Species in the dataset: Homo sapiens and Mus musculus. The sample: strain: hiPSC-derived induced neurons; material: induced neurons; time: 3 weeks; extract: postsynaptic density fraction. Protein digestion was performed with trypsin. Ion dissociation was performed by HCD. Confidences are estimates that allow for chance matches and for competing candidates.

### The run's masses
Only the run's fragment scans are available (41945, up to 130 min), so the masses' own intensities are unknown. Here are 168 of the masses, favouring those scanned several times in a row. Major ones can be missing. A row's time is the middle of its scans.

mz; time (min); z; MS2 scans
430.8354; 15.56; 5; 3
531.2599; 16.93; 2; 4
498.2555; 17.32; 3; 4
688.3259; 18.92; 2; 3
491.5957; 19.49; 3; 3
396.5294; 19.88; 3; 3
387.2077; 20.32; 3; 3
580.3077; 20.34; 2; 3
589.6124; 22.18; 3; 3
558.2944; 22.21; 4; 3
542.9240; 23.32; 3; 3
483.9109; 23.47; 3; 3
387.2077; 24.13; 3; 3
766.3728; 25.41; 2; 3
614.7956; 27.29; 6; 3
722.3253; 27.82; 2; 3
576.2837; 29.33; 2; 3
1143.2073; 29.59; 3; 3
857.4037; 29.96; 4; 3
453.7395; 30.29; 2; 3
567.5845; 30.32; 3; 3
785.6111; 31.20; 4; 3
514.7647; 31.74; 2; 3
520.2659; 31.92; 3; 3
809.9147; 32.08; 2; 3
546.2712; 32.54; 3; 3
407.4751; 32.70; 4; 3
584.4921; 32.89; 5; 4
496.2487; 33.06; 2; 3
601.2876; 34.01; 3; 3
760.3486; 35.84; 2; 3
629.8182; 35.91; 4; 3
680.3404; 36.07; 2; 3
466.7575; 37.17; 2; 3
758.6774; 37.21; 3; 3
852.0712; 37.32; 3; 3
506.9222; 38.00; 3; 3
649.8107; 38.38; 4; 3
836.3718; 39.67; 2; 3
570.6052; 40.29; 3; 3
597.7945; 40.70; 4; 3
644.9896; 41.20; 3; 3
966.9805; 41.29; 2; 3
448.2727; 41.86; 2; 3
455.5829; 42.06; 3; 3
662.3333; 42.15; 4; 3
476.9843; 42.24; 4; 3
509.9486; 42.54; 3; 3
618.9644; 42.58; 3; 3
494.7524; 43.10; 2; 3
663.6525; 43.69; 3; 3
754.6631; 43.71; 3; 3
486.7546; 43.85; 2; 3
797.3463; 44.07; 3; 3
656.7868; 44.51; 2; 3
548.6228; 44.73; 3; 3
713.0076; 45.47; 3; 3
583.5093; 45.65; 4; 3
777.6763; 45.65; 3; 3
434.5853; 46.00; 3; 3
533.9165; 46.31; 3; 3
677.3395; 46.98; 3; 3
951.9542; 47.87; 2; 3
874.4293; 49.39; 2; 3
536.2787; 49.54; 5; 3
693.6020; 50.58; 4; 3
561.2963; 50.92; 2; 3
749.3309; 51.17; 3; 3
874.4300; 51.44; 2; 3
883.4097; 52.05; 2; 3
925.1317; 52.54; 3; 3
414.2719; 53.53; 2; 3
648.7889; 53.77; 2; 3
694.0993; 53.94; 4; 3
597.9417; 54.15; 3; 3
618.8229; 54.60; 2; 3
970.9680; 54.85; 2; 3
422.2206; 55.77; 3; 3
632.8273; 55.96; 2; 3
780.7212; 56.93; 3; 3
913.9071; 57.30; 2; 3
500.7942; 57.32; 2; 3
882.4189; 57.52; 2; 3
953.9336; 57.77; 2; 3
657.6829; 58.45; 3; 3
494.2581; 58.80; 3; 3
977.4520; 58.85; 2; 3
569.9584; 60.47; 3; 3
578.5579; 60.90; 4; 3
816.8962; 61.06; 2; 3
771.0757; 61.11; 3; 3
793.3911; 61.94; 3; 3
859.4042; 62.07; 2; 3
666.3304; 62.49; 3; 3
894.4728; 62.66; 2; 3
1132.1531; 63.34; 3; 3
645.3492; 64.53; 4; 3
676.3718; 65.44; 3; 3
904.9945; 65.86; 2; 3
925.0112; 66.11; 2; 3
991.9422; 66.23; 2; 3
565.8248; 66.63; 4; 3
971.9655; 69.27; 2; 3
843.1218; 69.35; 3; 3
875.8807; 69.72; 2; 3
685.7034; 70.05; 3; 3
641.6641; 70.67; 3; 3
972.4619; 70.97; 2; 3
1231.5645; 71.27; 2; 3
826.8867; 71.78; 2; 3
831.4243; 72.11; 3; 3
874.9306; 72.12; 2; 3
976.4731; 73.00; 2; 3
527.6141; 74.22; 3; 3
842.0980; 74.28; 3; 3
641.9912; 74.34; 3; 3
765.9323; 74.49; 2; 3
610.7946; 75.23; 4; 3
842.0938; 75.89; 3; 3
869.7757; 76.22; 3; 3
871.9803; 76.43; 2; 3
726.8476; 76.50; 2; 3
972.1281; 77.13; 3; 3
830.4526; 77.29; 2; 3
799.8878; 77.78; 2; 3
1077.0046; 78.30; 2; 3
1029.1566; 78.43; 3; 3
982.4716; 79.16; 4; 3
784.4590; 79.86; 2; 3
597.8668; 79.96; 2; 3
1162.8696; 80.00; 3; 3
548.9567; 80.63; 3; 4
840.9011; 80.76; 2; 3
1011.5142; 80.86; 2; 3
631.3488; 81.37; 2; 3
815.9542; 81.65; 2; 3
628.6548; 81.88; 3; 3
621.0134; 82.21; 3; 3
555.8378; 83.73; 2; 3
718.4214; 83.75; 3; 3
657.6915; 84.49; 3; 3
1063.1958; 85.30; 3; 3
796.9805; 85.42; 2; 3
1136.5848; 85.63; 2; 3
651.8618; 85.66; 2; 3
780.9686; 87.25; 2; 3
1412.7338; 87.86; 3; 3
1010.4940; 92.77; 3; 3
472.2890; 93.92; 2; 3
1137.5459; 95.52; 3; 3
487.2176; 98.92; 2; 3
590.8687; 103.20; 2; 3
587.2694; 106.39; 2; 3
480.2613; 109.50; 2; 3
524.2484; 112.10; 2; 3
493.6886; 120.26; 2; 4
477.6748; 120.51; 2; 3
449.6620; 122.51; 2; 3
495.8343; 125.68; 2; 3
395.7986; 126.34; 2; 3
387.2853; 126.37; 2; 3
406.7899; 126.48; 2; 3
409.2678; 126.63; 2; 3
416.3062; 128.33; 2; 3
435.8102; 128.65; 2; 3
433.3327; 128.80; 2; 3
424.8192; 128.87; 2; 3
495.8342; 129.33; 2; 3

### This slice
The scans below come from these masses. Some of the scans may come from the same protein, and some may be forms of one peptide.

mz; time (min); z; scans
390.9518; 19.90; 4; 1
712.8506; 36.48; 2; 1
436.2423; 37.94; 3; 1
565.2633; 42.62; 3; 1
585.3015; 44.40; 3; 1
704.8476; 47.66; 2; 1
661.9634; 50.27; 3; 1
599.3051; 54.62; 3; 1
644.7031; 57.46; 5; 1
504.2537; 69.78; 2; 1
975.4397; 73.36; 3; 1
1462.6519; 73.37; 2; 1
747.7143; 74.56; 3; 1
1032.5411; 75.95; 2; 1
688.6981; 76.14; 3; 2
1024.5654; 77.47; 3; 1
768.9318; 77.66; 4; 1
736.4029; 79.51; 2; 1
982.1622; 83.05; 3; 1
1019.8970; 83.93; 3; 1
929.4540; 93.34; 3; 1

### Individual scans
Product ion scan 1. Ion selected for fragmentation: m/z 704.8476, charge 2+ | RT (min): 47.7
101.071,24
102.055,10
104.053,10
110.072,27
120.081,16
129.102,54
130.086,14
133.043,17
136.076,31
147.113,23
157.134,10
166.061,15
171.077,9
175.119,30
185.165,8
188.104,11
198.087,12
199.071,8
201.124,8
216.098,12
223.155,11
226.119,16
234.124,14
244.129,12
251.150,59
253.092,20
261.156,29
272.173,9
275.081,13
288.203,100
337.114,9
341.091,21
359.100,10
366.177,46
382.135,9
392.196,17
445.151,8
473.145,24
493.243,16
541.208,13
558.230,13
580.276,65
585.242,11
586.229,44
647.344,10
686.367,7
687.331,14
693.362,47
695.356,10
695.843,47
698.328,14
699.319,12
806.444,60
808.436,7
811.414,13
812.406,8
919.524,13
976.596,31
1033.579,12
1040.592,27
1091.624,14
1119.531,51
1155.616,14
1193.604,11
Interpreted peaks: 147.113 y1 +K, 261.156 y2 +N, 392.196 y3 +M, 493.243 y4 +T, 580.276 y5 +S, 693.362 y6 +I, 806.444 y7 +L, 919.524 y8 +I, 1033.579 y9 +N, 1193.604 y10 +C(cam), 216.098 b2 +QS, 129.102 y1-H2O, 130.086 y1-NH3, 244.129 y2-NH3, 198.087 b2-H2O, 199.071 b2-NH3, 359.100 b3-NH3, 473.145 b4-NH3, 585.242 b5-H2O, 586.229 b5-NH3, 698.328 b6-H2O, 699.319 b6-NH3, 811.414 b7-H2O, 101.071 a1, 188.104 a2, 695.843 prec-H2O^2, 201.124 internal IS, 275.081 internal C(cam)N, 104.053 Imm-M, 133.043 Imm-C(cam)
Best match: QSC(cam)NILISTMNK - fairly high

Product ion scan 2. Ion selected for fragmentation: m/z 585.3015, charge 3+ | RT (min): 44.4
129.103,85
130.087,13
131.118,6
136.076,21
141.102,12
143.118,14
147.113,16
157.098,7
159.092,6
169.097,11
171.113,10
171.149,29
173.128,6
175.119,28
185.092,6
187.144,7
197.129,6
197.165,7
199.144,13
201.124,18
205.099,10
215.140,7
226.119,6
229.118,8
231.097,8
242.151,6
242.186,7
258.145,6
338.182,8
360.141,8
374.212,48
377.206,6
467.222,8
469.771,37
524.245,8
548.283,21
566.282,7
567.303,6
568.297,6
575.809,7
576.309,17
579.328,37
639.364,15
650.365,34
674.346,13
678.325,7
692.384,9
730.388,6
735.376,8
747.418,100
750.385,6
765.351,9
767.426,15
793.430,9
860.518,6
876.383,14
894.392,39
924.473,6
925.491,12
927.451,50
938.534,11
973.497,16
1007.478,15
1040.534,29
Interpreted peaks: 175.119 y1 +R, 579.328 y5, 650.365 y6 +A, 747.418 y7 +P, 374.212 y7^2, 567.303 y11^2, 201.124 b2 +LS, 338.182 b3 +H, 467.222 b4 +E, 524.245 b5 +G, 678.325 b7 +PG, 765.351 b8 +S, 894.392 b9 +E, 1007.478 b10 +L, 730.388 y7-NH3, 876.383 b9-H2O, 173.128 a2, 226.119 internal PAG, 242.151 internal GAL, 136.076 Imm-Y
Best match: LSHEGPGSELPAGALYR - high

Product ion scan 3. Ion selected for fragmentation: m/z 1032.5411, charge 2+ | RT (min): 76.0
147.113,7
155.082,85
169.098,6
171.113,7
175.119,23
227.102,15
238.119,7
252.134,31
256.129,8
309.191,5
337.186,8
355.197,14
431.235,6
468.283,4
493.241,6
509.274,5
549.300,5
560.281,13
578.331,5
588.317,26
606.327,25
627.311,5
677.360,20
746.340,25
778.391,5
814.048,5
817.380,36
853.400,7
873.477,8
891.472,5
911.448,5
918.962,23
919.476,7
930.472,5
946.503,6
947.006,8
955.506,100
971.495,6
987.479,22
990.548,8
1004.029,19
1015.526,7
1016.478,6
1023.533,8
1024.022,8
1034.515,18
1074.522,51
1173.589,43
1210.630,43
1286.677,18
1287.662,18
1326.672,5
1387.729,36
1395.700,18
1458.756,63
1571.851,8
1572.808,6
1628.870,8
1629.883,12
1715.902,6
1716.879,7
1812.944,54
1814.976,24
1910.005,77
Interpreted peaks: 175.119 y1 +R, 431.235 y3 +QQ, 560.281 y4 +E, 746.340 y6 +GE, 817.380 y7 +A, 930.472 y8 +I, 987.479 y9 +G, 1074.522 y10 +S, 1173.589 y11 +V, 1286.677 y12 +L, 1387.729 y13 +T, 1458.756 y14 +A, 1571.851 y15 +I, 1628.870 y16 +G, 1715.902 y17 +S, 1812.944 y18 +P, 1910.005 y19 +P, 955.506 y19^2, 1004.029 y20^2 +P, 155.082 b2 +GP, 252.134 b3 +P, 493.241 b6 +PSG, 606.327 b7 +I, 677.360 b8 +A, 946.503 y19-H2O^2, 588.317 b7-H2O, 873.477 b10-H2O, 578.331 a7, 1023.533 prec-H2O^2, 1024.022 prec-NH3^2, 171.113 internal GI, 355.197 internal PSGI, 549.300 internal PPPSGI, 947.006 y19-H2O^2 iso1, 1629.883 y16 iso1
Best match: GPPPSGIATLVSGIAGEEQQR - high

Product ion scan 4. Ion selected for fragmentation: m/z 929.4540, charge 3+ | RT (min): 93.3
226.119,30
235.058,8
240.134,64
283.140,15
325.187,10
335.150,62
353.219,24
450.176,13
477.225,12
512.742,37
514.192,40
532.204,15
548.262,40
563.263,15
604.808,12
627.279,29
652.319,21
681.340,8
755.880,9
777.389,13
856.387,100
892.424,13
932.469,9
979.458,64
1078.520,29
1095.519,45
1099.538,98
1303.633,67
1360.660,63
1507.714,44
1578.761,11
Interpreted peaks: 335.150 y2 +C(cam)R, 450.176 y3 +D, 563.263 y4 +L, 777.389 y6 +TL, 892.424 y7 +D, 979.458 y8 +S, 1078.520 y9 +V, 1303.633 y11 +PQ, 652.319 y11^2, 1360.660 y12 +G, 1507.714 y13 +F, 1578.761 y14 +A, 856.387 b9, 1095.519 b12 +PAA, 226.119 internal PQ, 240.134 internal PAA, 283.140 internal GPQ, 325.187 internal PQV, 353.219 internal IPAA
Best match: M(ox)PGTDAPGIPAALAFGPQVSDTLLDC(cam)R - high

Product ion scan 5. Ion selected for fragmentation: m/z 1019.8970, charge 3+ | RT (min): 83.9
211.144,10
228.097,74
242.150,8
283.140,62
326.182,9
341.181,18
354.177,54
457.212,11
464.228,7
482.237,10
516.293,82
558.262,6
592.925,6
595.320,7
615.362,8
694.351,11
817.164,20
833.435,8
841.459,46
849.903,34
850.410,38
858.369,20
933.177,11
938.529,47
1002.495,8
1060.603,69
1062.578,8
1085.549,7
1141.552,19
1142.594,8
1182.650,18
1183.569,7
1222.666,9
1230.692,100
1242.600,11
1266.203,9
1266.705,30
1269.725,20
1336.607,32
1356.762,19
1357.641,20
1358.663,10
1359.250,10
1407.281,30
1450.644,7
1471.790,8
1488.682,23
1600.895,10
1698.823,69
Interpreted peaks: 464.228 y4, 833.435 y7 +QQI, 1269.725 y11, 1356.762 y12 +S, 1471.790 y13 +D, 1060.603 y20^2, 1230.692 y24^2, 1266.203 y25^2 +A, 1407.281 y28^2 +PGQ, 242.150 b3 +GAI, 595.320 b7, 841.459 b19-NH3^2, 283.140 internal PGQ, 341.181 internal PGSV, 354.177 internal PGQA, 1266.705 y25^2 iso1
Best match: GAIPGQAPGSVPGPGLVKDSPLLLQQISAMR at M+3 - fairly high

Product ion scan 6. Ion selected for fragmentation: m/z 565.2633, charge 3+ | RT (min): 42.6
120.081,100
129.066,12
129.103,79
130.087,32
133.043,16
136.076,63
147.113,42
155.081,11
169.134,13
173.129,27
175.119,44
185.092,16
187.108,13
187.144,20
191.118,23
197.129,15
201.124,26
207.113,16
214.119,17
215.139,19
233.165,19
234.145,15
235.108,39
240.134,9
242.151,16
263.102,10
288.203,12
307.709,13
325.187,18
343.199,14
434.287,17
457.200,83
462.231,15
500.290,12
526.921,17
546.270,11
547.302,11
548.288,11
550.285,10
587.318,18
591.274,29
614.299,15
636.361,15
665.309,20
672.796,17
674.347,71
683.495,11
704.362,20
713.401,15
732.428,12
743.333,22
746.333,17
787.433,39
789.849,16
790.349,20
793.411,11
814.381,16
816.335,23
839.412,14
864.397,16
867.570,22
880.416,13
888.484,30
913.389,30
Interpreted peaks: 175.119 y1 +R, 614.299 y4 +EFY, 743.333 y5 +E, 526.921 y11^3, 814.381 b6, 187.108 a2, 120.081 Imm-F, 136.076 Imm-Y
Best match: DVREWQHEEFYR - fairly high

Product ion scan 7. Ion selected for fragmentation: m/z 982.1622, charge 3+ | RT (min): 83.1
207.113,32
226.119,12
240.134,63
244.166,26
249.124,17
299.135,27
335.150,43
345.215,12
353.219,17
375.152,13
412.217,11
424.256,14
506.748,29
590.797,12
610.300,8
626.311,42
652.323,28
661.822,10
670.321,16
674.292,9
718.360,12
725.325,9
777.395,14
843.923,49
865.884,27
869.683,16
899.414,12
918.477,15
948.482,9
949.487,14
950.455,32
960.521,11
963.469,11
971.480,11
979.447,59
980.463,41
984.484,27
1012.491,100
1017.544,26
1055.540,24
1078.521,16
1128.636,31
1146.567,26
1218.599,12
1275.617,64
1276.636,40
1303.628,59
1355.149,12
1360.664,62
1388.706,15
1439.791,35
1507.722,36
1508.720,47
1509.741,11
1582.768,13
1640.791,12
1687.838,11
Interpreted peaks: 335.150 y2 +C(cam)R, 777.395 y6, 979.447 y8 +SD, 1078.521 y9 +V, 1303.628 y11 +PQ, 652.323 y11^2, 1360.664 y12 +G, 1507.722 y13 +F, 674.292 b6, 899.414 b9 +APG, 1012.491 b10 +I, 506.748 b10^2, 590.797 b12^2 +PA, 626.311 b13^2 +A, 226.119 internal APG, 240.134 internal PAA, 353.219 internal IPAA, 412.217 internal PQVS, 424.256 internal PAALA, 1508.720 y13 iso1
Best match: RM(ox)PGTDAPGIPAALAFGPQVSDTLLDC(cam)R at M+2 - fairly high

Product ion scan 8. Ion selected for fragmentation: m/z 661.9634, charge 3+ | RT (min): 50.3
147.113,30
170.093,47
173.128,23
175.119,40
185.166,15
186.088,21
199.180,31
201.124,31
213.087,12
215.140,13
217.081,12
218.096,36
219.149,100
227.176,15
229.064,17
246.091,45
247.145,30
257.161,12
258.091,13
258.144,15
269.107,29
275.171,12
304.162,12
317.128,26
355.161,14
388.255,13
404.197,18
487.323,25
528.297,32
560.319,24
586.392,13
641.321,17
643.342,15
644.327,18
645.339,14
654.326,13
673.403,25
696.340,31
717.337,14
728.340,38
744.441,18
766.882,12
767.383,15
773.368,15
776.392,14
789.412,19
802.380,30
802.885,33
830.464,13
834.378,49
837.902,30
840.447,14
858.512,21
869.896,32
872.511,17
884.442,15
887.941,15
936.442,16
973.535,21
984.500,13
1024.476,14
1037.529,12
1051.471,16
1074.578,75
Interpreted peaks: 147.113 y1 +K, 275.171 y2 +Q, 728.340 y11^2, 834.378 y13^2 +PD, 869.896 y14^2 +A, 246.091 b2 +NM, 317.128 b3 +A, 257.161 y2-H2O, 258.144 y2-NH3, 696.340 y11-CH4SO^2, 802.380 y13-CH4SO^2, 837.902 y14-CH4SO^2, 229.064 b2-NH3, 218.096 a2, 802.885 y13-CH4SO^2 iso1
Best match: NMAPDLRQDFNM(ox)MEQK - low; or NMAPDLRQDFNMM(ox)EQK - very low

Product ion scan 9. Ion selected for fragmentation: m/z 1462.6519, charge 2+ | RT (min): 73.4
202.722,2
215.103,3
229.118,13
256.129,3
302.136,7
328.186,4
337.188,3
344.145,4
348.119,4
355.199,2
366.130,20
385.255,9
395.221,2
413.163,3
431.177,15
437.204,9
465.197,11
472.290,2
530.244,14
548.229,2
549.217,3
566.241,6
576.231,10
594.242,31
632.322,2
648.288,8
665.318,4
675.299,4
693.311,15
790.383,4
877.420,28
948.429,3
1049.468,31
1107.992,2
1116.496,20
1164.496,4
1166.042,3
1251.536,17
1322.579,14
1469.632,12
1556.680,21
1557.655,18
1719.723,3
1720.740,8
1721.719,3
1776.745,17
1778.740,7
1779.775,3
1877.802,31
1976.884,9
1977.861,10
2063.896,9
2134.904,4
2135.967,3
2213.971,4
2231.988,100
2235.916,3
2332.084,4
Interpreted peaks: 385.255 y3 +PLR, 472.290 y4 +S, 632.322 y5 +C(cam), 790.383 y7 +GT, 877.420 y8 +S, 1049.468 y10 +GD, 1164.496 y11 +D, 1251.536 y12 +S, 1322.579 y13 +A, 1469.632 y14 +F, 1556.680 y15 +S, 1719.723 y16 +Y, 1776.745 y17 +G, 1877.802 y18 +T, 1976.884 y19 +V, 2063.896 y20 +S, 2231.988 y22 +PA, 1116.496 y22^2, 1166.042 y23^2 +V, 366.130 b3 +YSD, 465.197 b4 +V, 594.242 b5 +E, 693.311 b6 +V, 948.429 b9 +PAS, 2134.904 b21, 2213.971 y22-H2O, 1107.992 y22-NH3^2, 348.119 b3-H2O, 576.231 b5-H2O, 675.299 b6-H2O, 437.204 a4, 665.318 a6, 215.103 internal DV, 229.118 internal VE, 256.129 internal PAS, 302.136 internal SDV, 328.186 internal VEV, 344.145 internal DVE, 355.199 internal VPAS, 431.177 internal SDVE
Best match: YSDVEVPASVTGYSFASDGDSGTC(cam)SPLR - high

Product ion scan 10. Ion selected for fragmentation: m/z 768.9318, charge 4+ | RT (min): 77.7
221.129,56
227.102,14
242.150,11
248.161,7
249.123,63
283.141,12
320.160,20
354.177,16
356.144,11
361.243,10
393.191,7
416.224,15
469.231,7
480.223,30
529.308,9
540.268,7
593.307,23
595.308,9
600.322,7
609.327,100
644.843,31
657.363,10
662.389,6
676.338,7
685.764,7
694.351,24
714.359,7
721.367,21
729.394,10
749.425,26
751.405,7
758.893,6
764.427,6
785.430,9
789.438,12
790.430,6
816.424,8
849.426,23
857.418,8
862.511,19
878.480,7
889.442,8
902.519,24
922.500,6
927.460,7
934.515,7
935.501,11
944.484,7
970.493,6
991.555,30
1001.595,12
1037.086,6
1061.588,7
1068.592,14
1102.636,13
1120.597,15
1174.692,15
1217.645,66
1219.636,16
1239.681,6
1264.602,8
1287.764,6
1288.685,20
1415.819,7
Interpreted peaks: 393.191 y3 +AM(ox)R, 480.223 y4 +S, 593.307 y5 +I, 721.367 y6 +Q, 849.426 y7 +Q, 991.555 y18^2, 1068.592 y20^2 +PG, 242.150 b3 +GAI, 935.501 b11, 1239.681 b26^2, 416.224 y4-CH4SO, 529.308 y5-CH4SO, 657.363 y6-CH4SO, 785.430 y7-CH4SO, 944.484 y8-H2O, 934.515 y17-NH3^2, 1102.636 b24-H2O^2, 283.141 internal PGQ, 354.177 internal PGQA
Best match: GAIPGQAPGSVPGPGLVKDSPLLLQQISAM(ox)R at M+2 - fairly high

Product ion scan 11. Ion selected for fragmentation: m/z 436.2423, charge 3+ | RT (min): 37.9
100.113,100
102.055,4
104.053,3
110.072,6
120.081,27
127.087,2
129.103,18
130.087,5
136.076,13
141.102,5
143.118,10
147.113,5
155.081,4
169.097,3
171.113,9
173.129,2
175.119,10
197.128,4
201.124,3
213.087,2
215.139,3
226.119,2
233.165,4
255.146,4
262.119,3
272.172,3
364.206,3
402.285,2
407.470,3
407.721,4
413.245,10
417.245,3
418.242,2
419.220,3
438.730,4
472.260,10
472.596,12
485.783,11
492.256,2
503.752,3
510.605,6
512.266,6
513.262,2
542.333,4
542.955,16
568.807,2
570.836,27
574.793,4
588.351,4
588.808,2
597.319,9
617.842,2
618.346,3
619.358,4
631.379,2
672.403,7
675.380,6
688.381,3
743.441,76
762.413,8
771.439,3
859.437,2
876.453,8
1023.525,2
Interpreted peaks: 147.113 y1 +K, 402.285 y3 +RV, 588.351 y5 +AD, 675.380 y6 +S, 762.413 y7 +S, 876.453 y8 +N, 438.730 y8^2, 1023.525 y9 +F, 512.266 y9^2, 568.807 y10^2 +L, 597.319 y11^2 +G, 171.113 b2 +IG, 129.103 y1-H2O, 130.087 y1-NH3, 859.437 y8-NH3, 503.752 y9-NH3^2, 588.808 y11-NH3^2, 143.118 a2, 120.081 Imm-F
Best match: IGLFNSSADRVK - high

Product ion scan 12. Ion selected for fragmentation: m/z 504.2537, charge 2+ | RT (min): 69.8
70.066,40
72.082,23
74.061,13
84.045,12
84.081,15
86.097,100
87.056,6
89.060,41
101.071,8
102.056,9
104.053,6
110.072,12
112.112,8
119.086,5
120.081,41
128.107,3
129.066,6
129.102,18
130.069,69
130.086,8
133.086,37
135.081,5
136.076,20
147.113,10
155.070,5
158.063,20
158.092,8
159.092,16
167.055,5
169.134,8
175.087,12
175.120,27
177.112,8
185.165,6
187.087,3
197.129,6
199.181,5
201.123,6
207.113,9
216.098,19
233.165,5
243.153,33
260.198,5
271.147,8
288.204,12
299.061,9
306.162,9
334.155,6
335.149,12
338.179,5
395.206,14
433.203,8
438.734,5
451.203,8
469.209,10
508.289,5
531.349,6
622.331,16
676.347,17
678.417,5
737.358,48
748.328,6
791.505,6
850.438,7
Interpreted peaks: 175.120 y1 +R, 338.179 y2 +Y, 395.206 y3 +G, 508.289 y4 +L, 622.331 y5 +N, 737.358 y6 +D, 850.438 y7 +L, 158.063 b1 +(+26)-M, 271.147 b2 +L, 158.092 y1-NH3, 130.069 a1, 243.153 a2, 86.097 Imm-L/I, 87.056 Imm-N, 104.053 Imm-M, 136.076 Imm-Y
Best match: (+26)-MLDNLGYR - fairly high

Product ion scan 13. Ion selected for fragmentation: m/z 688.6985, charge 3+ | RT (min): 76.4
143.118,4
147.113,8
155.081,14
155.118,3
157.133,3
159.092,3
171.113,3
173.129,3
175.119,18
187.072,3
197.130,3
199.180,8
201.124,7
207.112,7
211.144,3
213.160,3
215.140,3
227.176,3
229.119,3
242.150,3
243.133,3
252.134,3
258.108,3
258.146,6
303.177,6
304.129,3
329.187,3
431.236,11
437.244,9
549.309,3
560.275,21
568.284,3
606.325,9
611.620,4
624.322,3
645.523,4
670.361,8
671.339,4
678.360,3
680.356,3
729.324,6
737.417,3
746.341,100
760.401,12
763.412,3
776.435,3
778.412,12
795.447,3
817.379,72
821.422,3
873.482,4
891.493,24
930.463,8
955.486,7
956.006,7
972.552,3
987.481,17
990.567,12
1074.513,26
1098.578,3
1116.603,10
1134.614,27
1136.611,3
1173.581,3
Same neutral mass as scan 3, at another charge and at about the same time. Recurring here: scan 3's y3, y4, y6, y7, y8, y9, y10 and y11.
Interpreted peaks: 175.119 y1 +R, 303.177 y2 +Q, 431.236 y3 +Q, 560.275 y4 +E, 746.341 y6 +GE, 817.379 y7 +A, 930.463 y8 +I, 987.481 y9 +G, 1074.513 y10 +S, 1173.581 y11 +V, 155.081 b2 +GP, 252.134 b3 +P, 606.325 b7, 778.412 b9 +AT, 891.493 b10 +L, 990.567 b11 +V, 1134.614 b13 +SG, 760.401 b9-H2O, 873.482 b10-H2O, 972.552 b11-H2O, 1116.603 b13-H2O, 143.118 internal GI-CO, 171.113 internal GI, 187.072 internal GE, 197.130 internal TL-H2O, 213.160 internal LV, 215.140 internal TL, 242.150 internal GIA, 258.108 internal EQ, 258.146 internal SGI
Best match: GPPPSGIATLVSGIAGEEQQR - high

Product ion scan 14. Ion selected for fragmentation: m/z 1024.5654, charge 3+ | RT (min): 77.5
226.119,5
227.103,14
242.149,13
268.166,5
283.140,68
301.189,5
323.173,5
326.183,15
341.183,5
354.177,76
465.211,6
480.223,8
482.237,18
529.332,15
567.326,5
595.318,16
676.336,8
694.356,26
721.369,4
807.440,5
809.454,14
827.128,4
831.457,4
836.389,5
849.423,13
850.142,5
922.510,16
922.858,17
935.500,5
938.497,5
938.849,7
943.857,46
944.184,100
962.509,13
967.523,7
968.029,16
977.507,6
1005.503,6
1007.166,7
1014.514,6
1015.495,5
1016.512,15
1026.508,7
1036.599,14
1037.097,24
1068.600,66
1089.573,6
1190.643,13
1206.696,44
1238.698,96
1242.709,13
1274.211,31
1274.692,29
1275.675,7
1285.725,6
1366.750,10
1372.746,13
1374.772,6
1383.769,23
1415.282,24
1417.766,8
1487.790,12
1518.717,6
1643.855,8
Interpreted peaks: 480.223 y4, 721.369 y6 +QI, 849.423 y7 +Q, 962.509 y8 +L, 1285.725 y11 +PLL, 1372.746 y12 +S, 1487.790 y13 +D, 1068.600 y20^2, 1238.698 y24^2, 1274.211 y25^2 +A, 1366.750 y27^2 +GQ, 1415.282 y28^2 +P, 943.857 y28^3, 242.149 b3 +GAI, 595.318 b7, 935.500 b11, 1089.573 b13 +PG, 1036.599 y20-CH4SO^2, 567.326 a7, 226.119 internal APG, 268.166 internal IPG, 283.140 internal PGQ, 341.183 internal PGSV, 354.177 internal PGQA, 944.184 y28^3 iso1, 1037.097 y20-CH4SO^2 iso1
Best match: GAIPGQAPGSVPGPGLVKDSPLLLQQISAM(ox)R at M+1 - fairly high

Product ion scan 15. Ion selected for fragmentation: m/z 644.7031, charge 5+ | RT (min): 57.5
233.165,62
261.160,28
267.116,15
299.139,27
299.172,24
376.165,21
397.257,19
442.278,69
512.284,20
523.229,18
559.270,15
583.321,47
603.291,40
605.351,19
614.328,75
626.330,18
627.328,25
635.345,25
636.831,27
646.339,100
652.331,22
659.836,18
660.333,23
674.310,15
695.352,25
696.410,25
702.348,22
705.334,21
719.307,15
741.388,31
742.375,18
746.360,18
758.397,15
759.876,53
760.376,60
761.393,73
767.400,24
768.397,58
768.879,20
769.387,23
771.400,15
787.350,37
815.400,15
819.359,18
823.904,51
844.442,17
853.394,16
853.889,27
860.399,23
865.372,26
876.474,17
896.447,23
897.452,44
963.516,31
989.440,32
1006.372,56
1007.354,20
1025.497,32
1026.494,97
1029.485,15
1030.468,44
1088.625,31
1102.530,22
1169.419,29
Interpreted peaks: 397.257 y3 +HIK, 512.284 y4 +D, 583.321 y5 +A, 696.410 y6 +L, 674.310 y11^2, 787.350 y13^2 +PE, 705.334 b5, 603.291 b9^2, 659.836 b10^2 +L, 695.352 b11^2 +A, 759.876 b12^2 +E, 823.904 b13^2 +Q, 299.139 a2, 660.333 b10^2 iso1, 760.376 b12^2 iso1
Best match: YYQHLYSIHLAEQPEDC(cam)TM(ox)QLADHIK - fairly high
Probably co-isolated: NALESYAFNMK/2 at m/z 644.31, with 299.172 b3, 860.399 y7, 989.440 y8, 1102.530 y9

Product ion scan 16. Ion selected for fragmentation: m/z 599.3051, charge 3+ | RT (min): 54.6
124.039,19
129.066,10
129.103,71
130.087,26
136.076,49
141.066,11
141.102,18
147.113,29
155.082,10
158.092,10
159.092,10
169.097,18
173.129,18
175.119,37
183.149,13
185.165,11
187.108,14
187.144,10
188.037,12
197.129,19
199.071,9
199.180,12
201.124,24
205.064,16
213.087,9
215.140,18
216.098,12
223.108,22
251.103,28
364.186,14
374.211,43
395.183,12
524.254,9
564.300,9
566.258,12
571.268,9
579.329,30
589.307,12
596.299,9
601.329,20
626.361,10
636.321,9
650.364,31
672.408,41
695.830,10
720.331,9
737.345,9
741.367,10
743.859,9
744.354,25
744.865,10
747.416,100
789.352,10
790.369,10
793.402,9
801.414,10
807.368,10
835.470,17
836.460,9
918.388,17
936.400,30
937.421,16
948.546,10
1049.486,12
Interpreted peaks: 175.119 y1 +R, 579.329 y5, 650.364 y6 +A, 747.416 y7 +P, 374.211 y7^2, 566.258 b5, 720.331 b7 +PG, 807.368 b8 +S, 936.400 b9 +E, 1049.486 b10 +L, 158.092 y1-NH3, 789.352 b8-H2O, 395.183 b8-H2O^2, 918.388 b9-H2O, 215.140 a2, 136.076 Imm-Y
Best match: (ac)-LSHEGPGSELPAGALYR - low

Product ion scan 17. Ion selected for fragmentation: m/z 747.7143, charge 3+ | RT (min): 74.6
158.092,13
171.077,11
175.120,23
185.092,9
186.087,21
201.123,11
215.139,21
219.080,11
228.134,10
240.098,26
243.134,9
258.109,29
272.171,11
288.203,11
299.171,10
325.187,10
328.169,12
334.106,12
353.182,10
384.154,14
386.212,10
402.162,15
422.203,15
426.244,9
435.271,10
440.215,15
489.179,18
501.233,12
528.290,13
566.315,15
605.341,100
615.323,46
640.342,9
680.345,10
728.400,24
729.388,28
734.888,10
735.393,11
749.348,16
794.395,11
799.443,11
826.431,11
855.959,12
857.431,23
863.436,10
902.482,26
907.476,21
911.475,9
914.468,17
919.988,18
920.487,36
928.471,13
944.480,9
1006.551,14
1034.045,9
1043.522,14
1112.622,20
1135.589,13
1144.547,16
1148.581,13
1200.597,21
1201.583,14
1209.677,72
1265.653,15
Interpreted peaks: 175.120 y1 +R, 272.171 y2 +P, 386.212 y3 +N, 528.290 y5 +AA, 615.323 y6 +S, 728.400 y7 +I, 799.443 y8 +A, 914.468 y9 +D, 1043.522 y10 +Q(deam), 1144.547 y11 +T, 1201.583 y12 +G, 920.487 y18^2, 186.087 b2 +NA, 402.162 b4 +SE, 501.233 b5 +V, 911.475 y18-H2O^2, 384.154 b4-H2O, 158.092 a2, 328.169 internal VPM
Best match: NASEVPMVLVGTQ(deam)DAISAANPR - fairly high

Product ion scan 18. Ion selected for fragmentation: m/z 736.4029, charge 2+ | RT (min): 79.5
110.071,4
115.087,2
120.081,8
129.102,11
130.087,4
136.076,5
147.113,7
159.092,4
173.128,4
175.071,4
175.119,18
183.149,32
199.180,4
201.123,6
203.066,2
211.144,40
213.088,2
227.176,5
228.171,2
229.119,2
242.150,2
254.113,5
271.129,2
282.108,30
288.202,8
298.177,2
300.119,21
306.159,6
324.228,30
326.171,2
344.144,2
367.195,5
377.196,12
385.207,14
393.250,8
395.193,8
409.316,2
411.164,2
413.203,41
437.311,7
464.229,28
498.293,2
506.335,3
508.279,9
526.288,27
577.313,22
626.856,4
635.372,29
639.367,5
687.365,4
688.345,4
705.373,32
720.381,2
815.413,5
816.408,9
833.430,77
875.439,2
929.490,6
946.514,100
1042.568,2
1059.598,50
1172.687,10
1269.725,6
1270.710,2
Interpreted peaks: 175.119 y1 +R, 306.159 y2 +M, 377.196 y3 +A, 464.229 y4 +S, 577.313 y5 +I, 705.373 y6 +Q, 833.430 y7 +Q, 946.514 y8 +L, 1059.598 y9 +L, 1172.687 y10 +L, 1269.725 y11 +P, 635.372 y11^2, 203.066 b2 +DS, 300.119 b3 +P, 413.203 b4 +L, 526.288 b5 +L, 639.367 b6 +L, 687.365 y6-H2O, 688.345 y6-NH3, 815.413 y7-H2O, 816.408 y7-NH3, 929.490 y8-NH3, 1042.568 y9-NH3, 626.856 y11-NH3^2, 282.108 b3-H2O, 395.193 b4-H2O, 508.279 b5-H2O, 175.071 a2, 385.207 a4, 498.293 a5, 173.128 internal IS-CO, 183.149 internal PL-CO, 199.180 internal LL-CO, 201.123 internal IS, 211.144 internal PL, 227.176 internal LL, 242.150 internal LQ, 298.177 internal SPL, 324.228 internal PLL, 437.311 internal PLLL
Best match: DSPLLLQQISAMR - high

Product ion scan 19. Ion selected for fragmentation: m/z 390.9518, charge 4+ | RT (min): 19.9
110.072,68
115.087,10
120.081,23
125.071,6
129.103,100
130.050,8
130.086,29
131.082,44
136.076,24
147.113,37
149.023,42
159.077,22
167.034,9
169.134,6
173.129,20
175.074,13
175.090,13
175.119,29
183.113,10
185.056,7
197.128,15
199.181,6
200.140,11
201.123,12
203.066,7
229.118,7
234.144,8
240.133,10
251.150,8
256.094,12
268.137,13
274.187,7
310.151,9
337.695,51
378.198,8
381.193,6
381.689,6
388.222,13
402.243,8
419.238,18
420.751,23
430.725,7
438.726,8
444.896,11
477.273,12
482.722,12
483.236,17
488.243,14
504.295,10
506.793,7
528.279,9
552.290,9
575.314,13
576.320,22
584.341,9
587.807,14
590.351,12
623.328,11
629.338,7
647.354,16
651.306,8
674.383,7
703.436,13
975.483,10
Interpreted peaks: 147.113 y1 +K, 674.383 y5, 337.695 y5^2, 430.725 y7^2 +AD, 975.483 y8 +D, 488.243 y8^2, 552.290 y9^2 +K, 587.807 y10^2 +A, 623.328 y11^2 +A, 444.896 y12^3 +S, 483.236 y13^3 +D, 229.118 b2 +LD, 129.103 y1-H2O, 130.086 y1-NH3, 201.123 a2, 528.279 internal ERIE
Best match: LDSAAKDADERIEK - high

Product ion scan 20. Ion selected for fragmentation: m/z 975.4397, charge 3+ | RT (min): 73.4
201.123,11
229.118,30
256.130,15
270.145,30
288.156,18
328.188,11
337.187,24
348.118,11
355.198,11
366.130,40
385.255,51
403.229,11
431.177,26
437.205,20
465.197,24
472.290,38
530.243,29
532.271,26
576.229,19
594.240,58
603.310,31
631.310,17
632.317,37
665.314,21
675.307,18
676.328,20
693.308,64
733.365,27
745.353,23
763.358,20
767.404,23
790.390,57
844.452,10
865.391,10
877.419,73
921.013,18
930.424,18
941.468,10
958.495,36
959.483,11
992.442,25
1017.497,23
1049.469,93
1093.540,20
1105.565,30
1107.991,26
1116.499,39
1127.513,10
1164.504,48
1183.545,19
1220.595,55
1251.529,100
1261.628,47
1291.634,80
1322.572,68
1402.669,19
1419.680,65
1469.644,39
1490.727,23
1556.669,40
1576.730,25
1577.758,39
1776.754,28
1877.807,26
The same neutral mass as scan 9, at another charge and at about the same time. Shared peaks include that scan's y11, y12, y13, y14, y15, y17, y18 and y22^2.
Interpreted peaks: 385.255 y3 +PLR, 472.290 y4 +S, 632.317 y5 +C(cam), 733.365 y6 +T, 790.390 y7 +G, 877.419 y8 +S, 992.442 y9 +D, 1049.469 y10 +G, 1164.504 y11 +D, 1251.529 y12 +S, 1322.572 y13 +A, 1469.644 y14 +F, 1556.669 y15 +S, 1776.754 y17 +GY, 1877.807 y18 +T, 1116.499 y22^2, 366.130 b3 +YSD, 465.197 b4 +V, 594.240 b5 +E, 693.308 b6 +V, 1107.991 y22-NH3^2, 348.118 b3-H2O, 576.229 b5-H2O, 675.307 b6-H2O, 930.424 b9-H2O, 437.205 a4, 665.314 a6, 201.123 internal VT, 229.118 internal VE, 256.130 internal PAS, 270.145 internal SVT-H2O, 288.156 internal SVT, 328.188 internal VEV, 355.198 internal VPAS, 431.177 internal SDVE
Best match: YSDVEVPASVTGYSFASDGDSGTC(cam)SPLR - high

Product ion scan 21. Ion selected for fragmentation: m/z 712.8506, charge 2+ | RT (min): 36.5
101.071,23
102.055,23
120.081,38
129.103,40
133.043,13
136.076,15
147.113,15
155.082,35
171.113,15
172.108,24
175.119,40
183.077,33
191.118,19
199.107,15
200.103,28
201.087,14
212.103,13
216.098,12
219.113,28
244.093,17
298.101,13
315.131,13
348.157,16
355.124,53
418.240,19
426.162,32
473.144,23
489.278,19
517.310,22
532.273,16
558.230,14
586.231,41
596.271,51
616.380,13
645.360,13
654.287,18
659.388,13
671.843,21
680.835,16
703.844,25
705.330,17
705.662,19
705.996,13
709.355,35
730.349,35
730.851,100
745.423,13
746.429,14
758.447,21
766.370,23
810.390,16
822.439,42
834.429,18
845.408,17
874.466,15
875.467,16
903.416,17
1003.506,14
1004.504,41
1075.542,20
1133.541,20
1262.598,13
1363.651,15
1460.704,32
Against scan 1, the neutral mass is about 16.01 Da heavier. Shared peaks include scan 1's b2 and y1. Moved by the same mass: scan 1's y5 to 596.271, y6 to 709.355, y7 to 822.439.
Interpreted peaks: 147.113 y1 +K, 596.271 y5, 709.355 y6 +I, 822.439 y7 +L, 216.098 b2 +QS, 129.103 y1-H2O, 532.273 y5-CH4SO, 645.360 y6-CH4SO, 473.144 b4-NH3, 586.231 b5-NH3, 101.071 a1, 703.844 prec-H2O^2, 133.043 Imm-C(cam)
Best match: QSC(cam)NILISTM(ox)NK - fairly high

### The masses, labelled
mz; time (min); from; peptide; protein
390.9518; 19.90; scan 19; LDSAAKDADERIEK; DCTN1
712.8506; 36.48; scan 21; QSC(cam)NILISTM(ox)NK; DCTN1
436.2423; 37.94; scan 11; IGLFNSSADRVK; GYS1
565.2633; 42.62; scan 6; DVREWQHEEFYR; TRAP1
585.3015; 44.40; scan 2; LSHEGPGSELPAGALYR; DCTN1
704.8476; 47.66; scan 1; QSC(cam)NILISTMNK; DCTN1
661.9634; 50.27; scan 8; NMAPDLRQDFNM(ox)MEQK (site uncertain); ADD1
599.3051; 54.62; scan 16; (ac)-LSHEGPGSELPAGALYR (only a guess); DCTN1, if the peptide is right
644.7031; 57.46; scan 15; YYQHLYSIHLAEQPEDC(cam)TM(ox)QLADHIK; DCTN1
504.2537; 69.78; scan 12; (+26)-MLDNLGYR; ADD1 (or a close relative)
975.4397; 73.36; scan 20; YSDVEVPASVTGYSFASDGDSGTC(cam)SPLR; ADD1
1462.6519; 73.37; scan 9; YSDVEVPASVTGYSFASDGDSGTC(cam)SPLR; ADD1
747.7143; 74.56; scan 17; NASEVPMVLVGTQ(deam)DAISAANPR; AGAP3
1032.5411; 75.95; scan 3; GPPPSGIATLVSGIAGEEQQR; DCTN1
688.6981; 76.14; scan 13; GPPPSGIATLVSGIAGEEQQR; DCTN1
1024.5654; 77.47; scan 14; GAIPGQAPGSVPGPGLVKDSPLLLQQISAM(ox)R at M+1; DCTN1
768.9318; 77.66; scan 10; GAIPGQAPGSVPGPGLVKDSPLLLQQISAM(ox)R at M+2; DCTN1
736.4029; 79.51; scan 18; DSPLLLQQISAMR; DCTN1
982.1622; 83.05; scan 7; RM(ox)PGTDAPGIPAALAFGPQVSDTLLDC(cam)R at M+2; DCTN1
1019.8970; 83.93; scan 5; GAIPGQAPGSVPGPGLVKDSPLLLQQISAMR at M+3; DCTN1
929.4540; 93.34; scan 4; M(ox)PGTDAPGIPAALAFGPQVSDTLLDC(cam)R; DCTN1

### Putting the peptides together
- Scans 1, 2, 3, 4, 5, 7, 10, 13, 14, 15, 18, 19 and 21: 9 peptides of Dynactin subunit 1 (DCTN1, Q14203). These scans cover residues 726-751, 804-831, 891-902, 980-993, 1050-1101 and 1134-1150 of its 1278 residues. Scan 16 may belong here too.
- Scans 8, 9, 12 and 20: 3 peptides of Alpha-adducin (ADD1, P35611). These scans cover residues 40-55, 383-390 and 407-434 of its 737 residues. 1 of the peptides could also come from a close relative.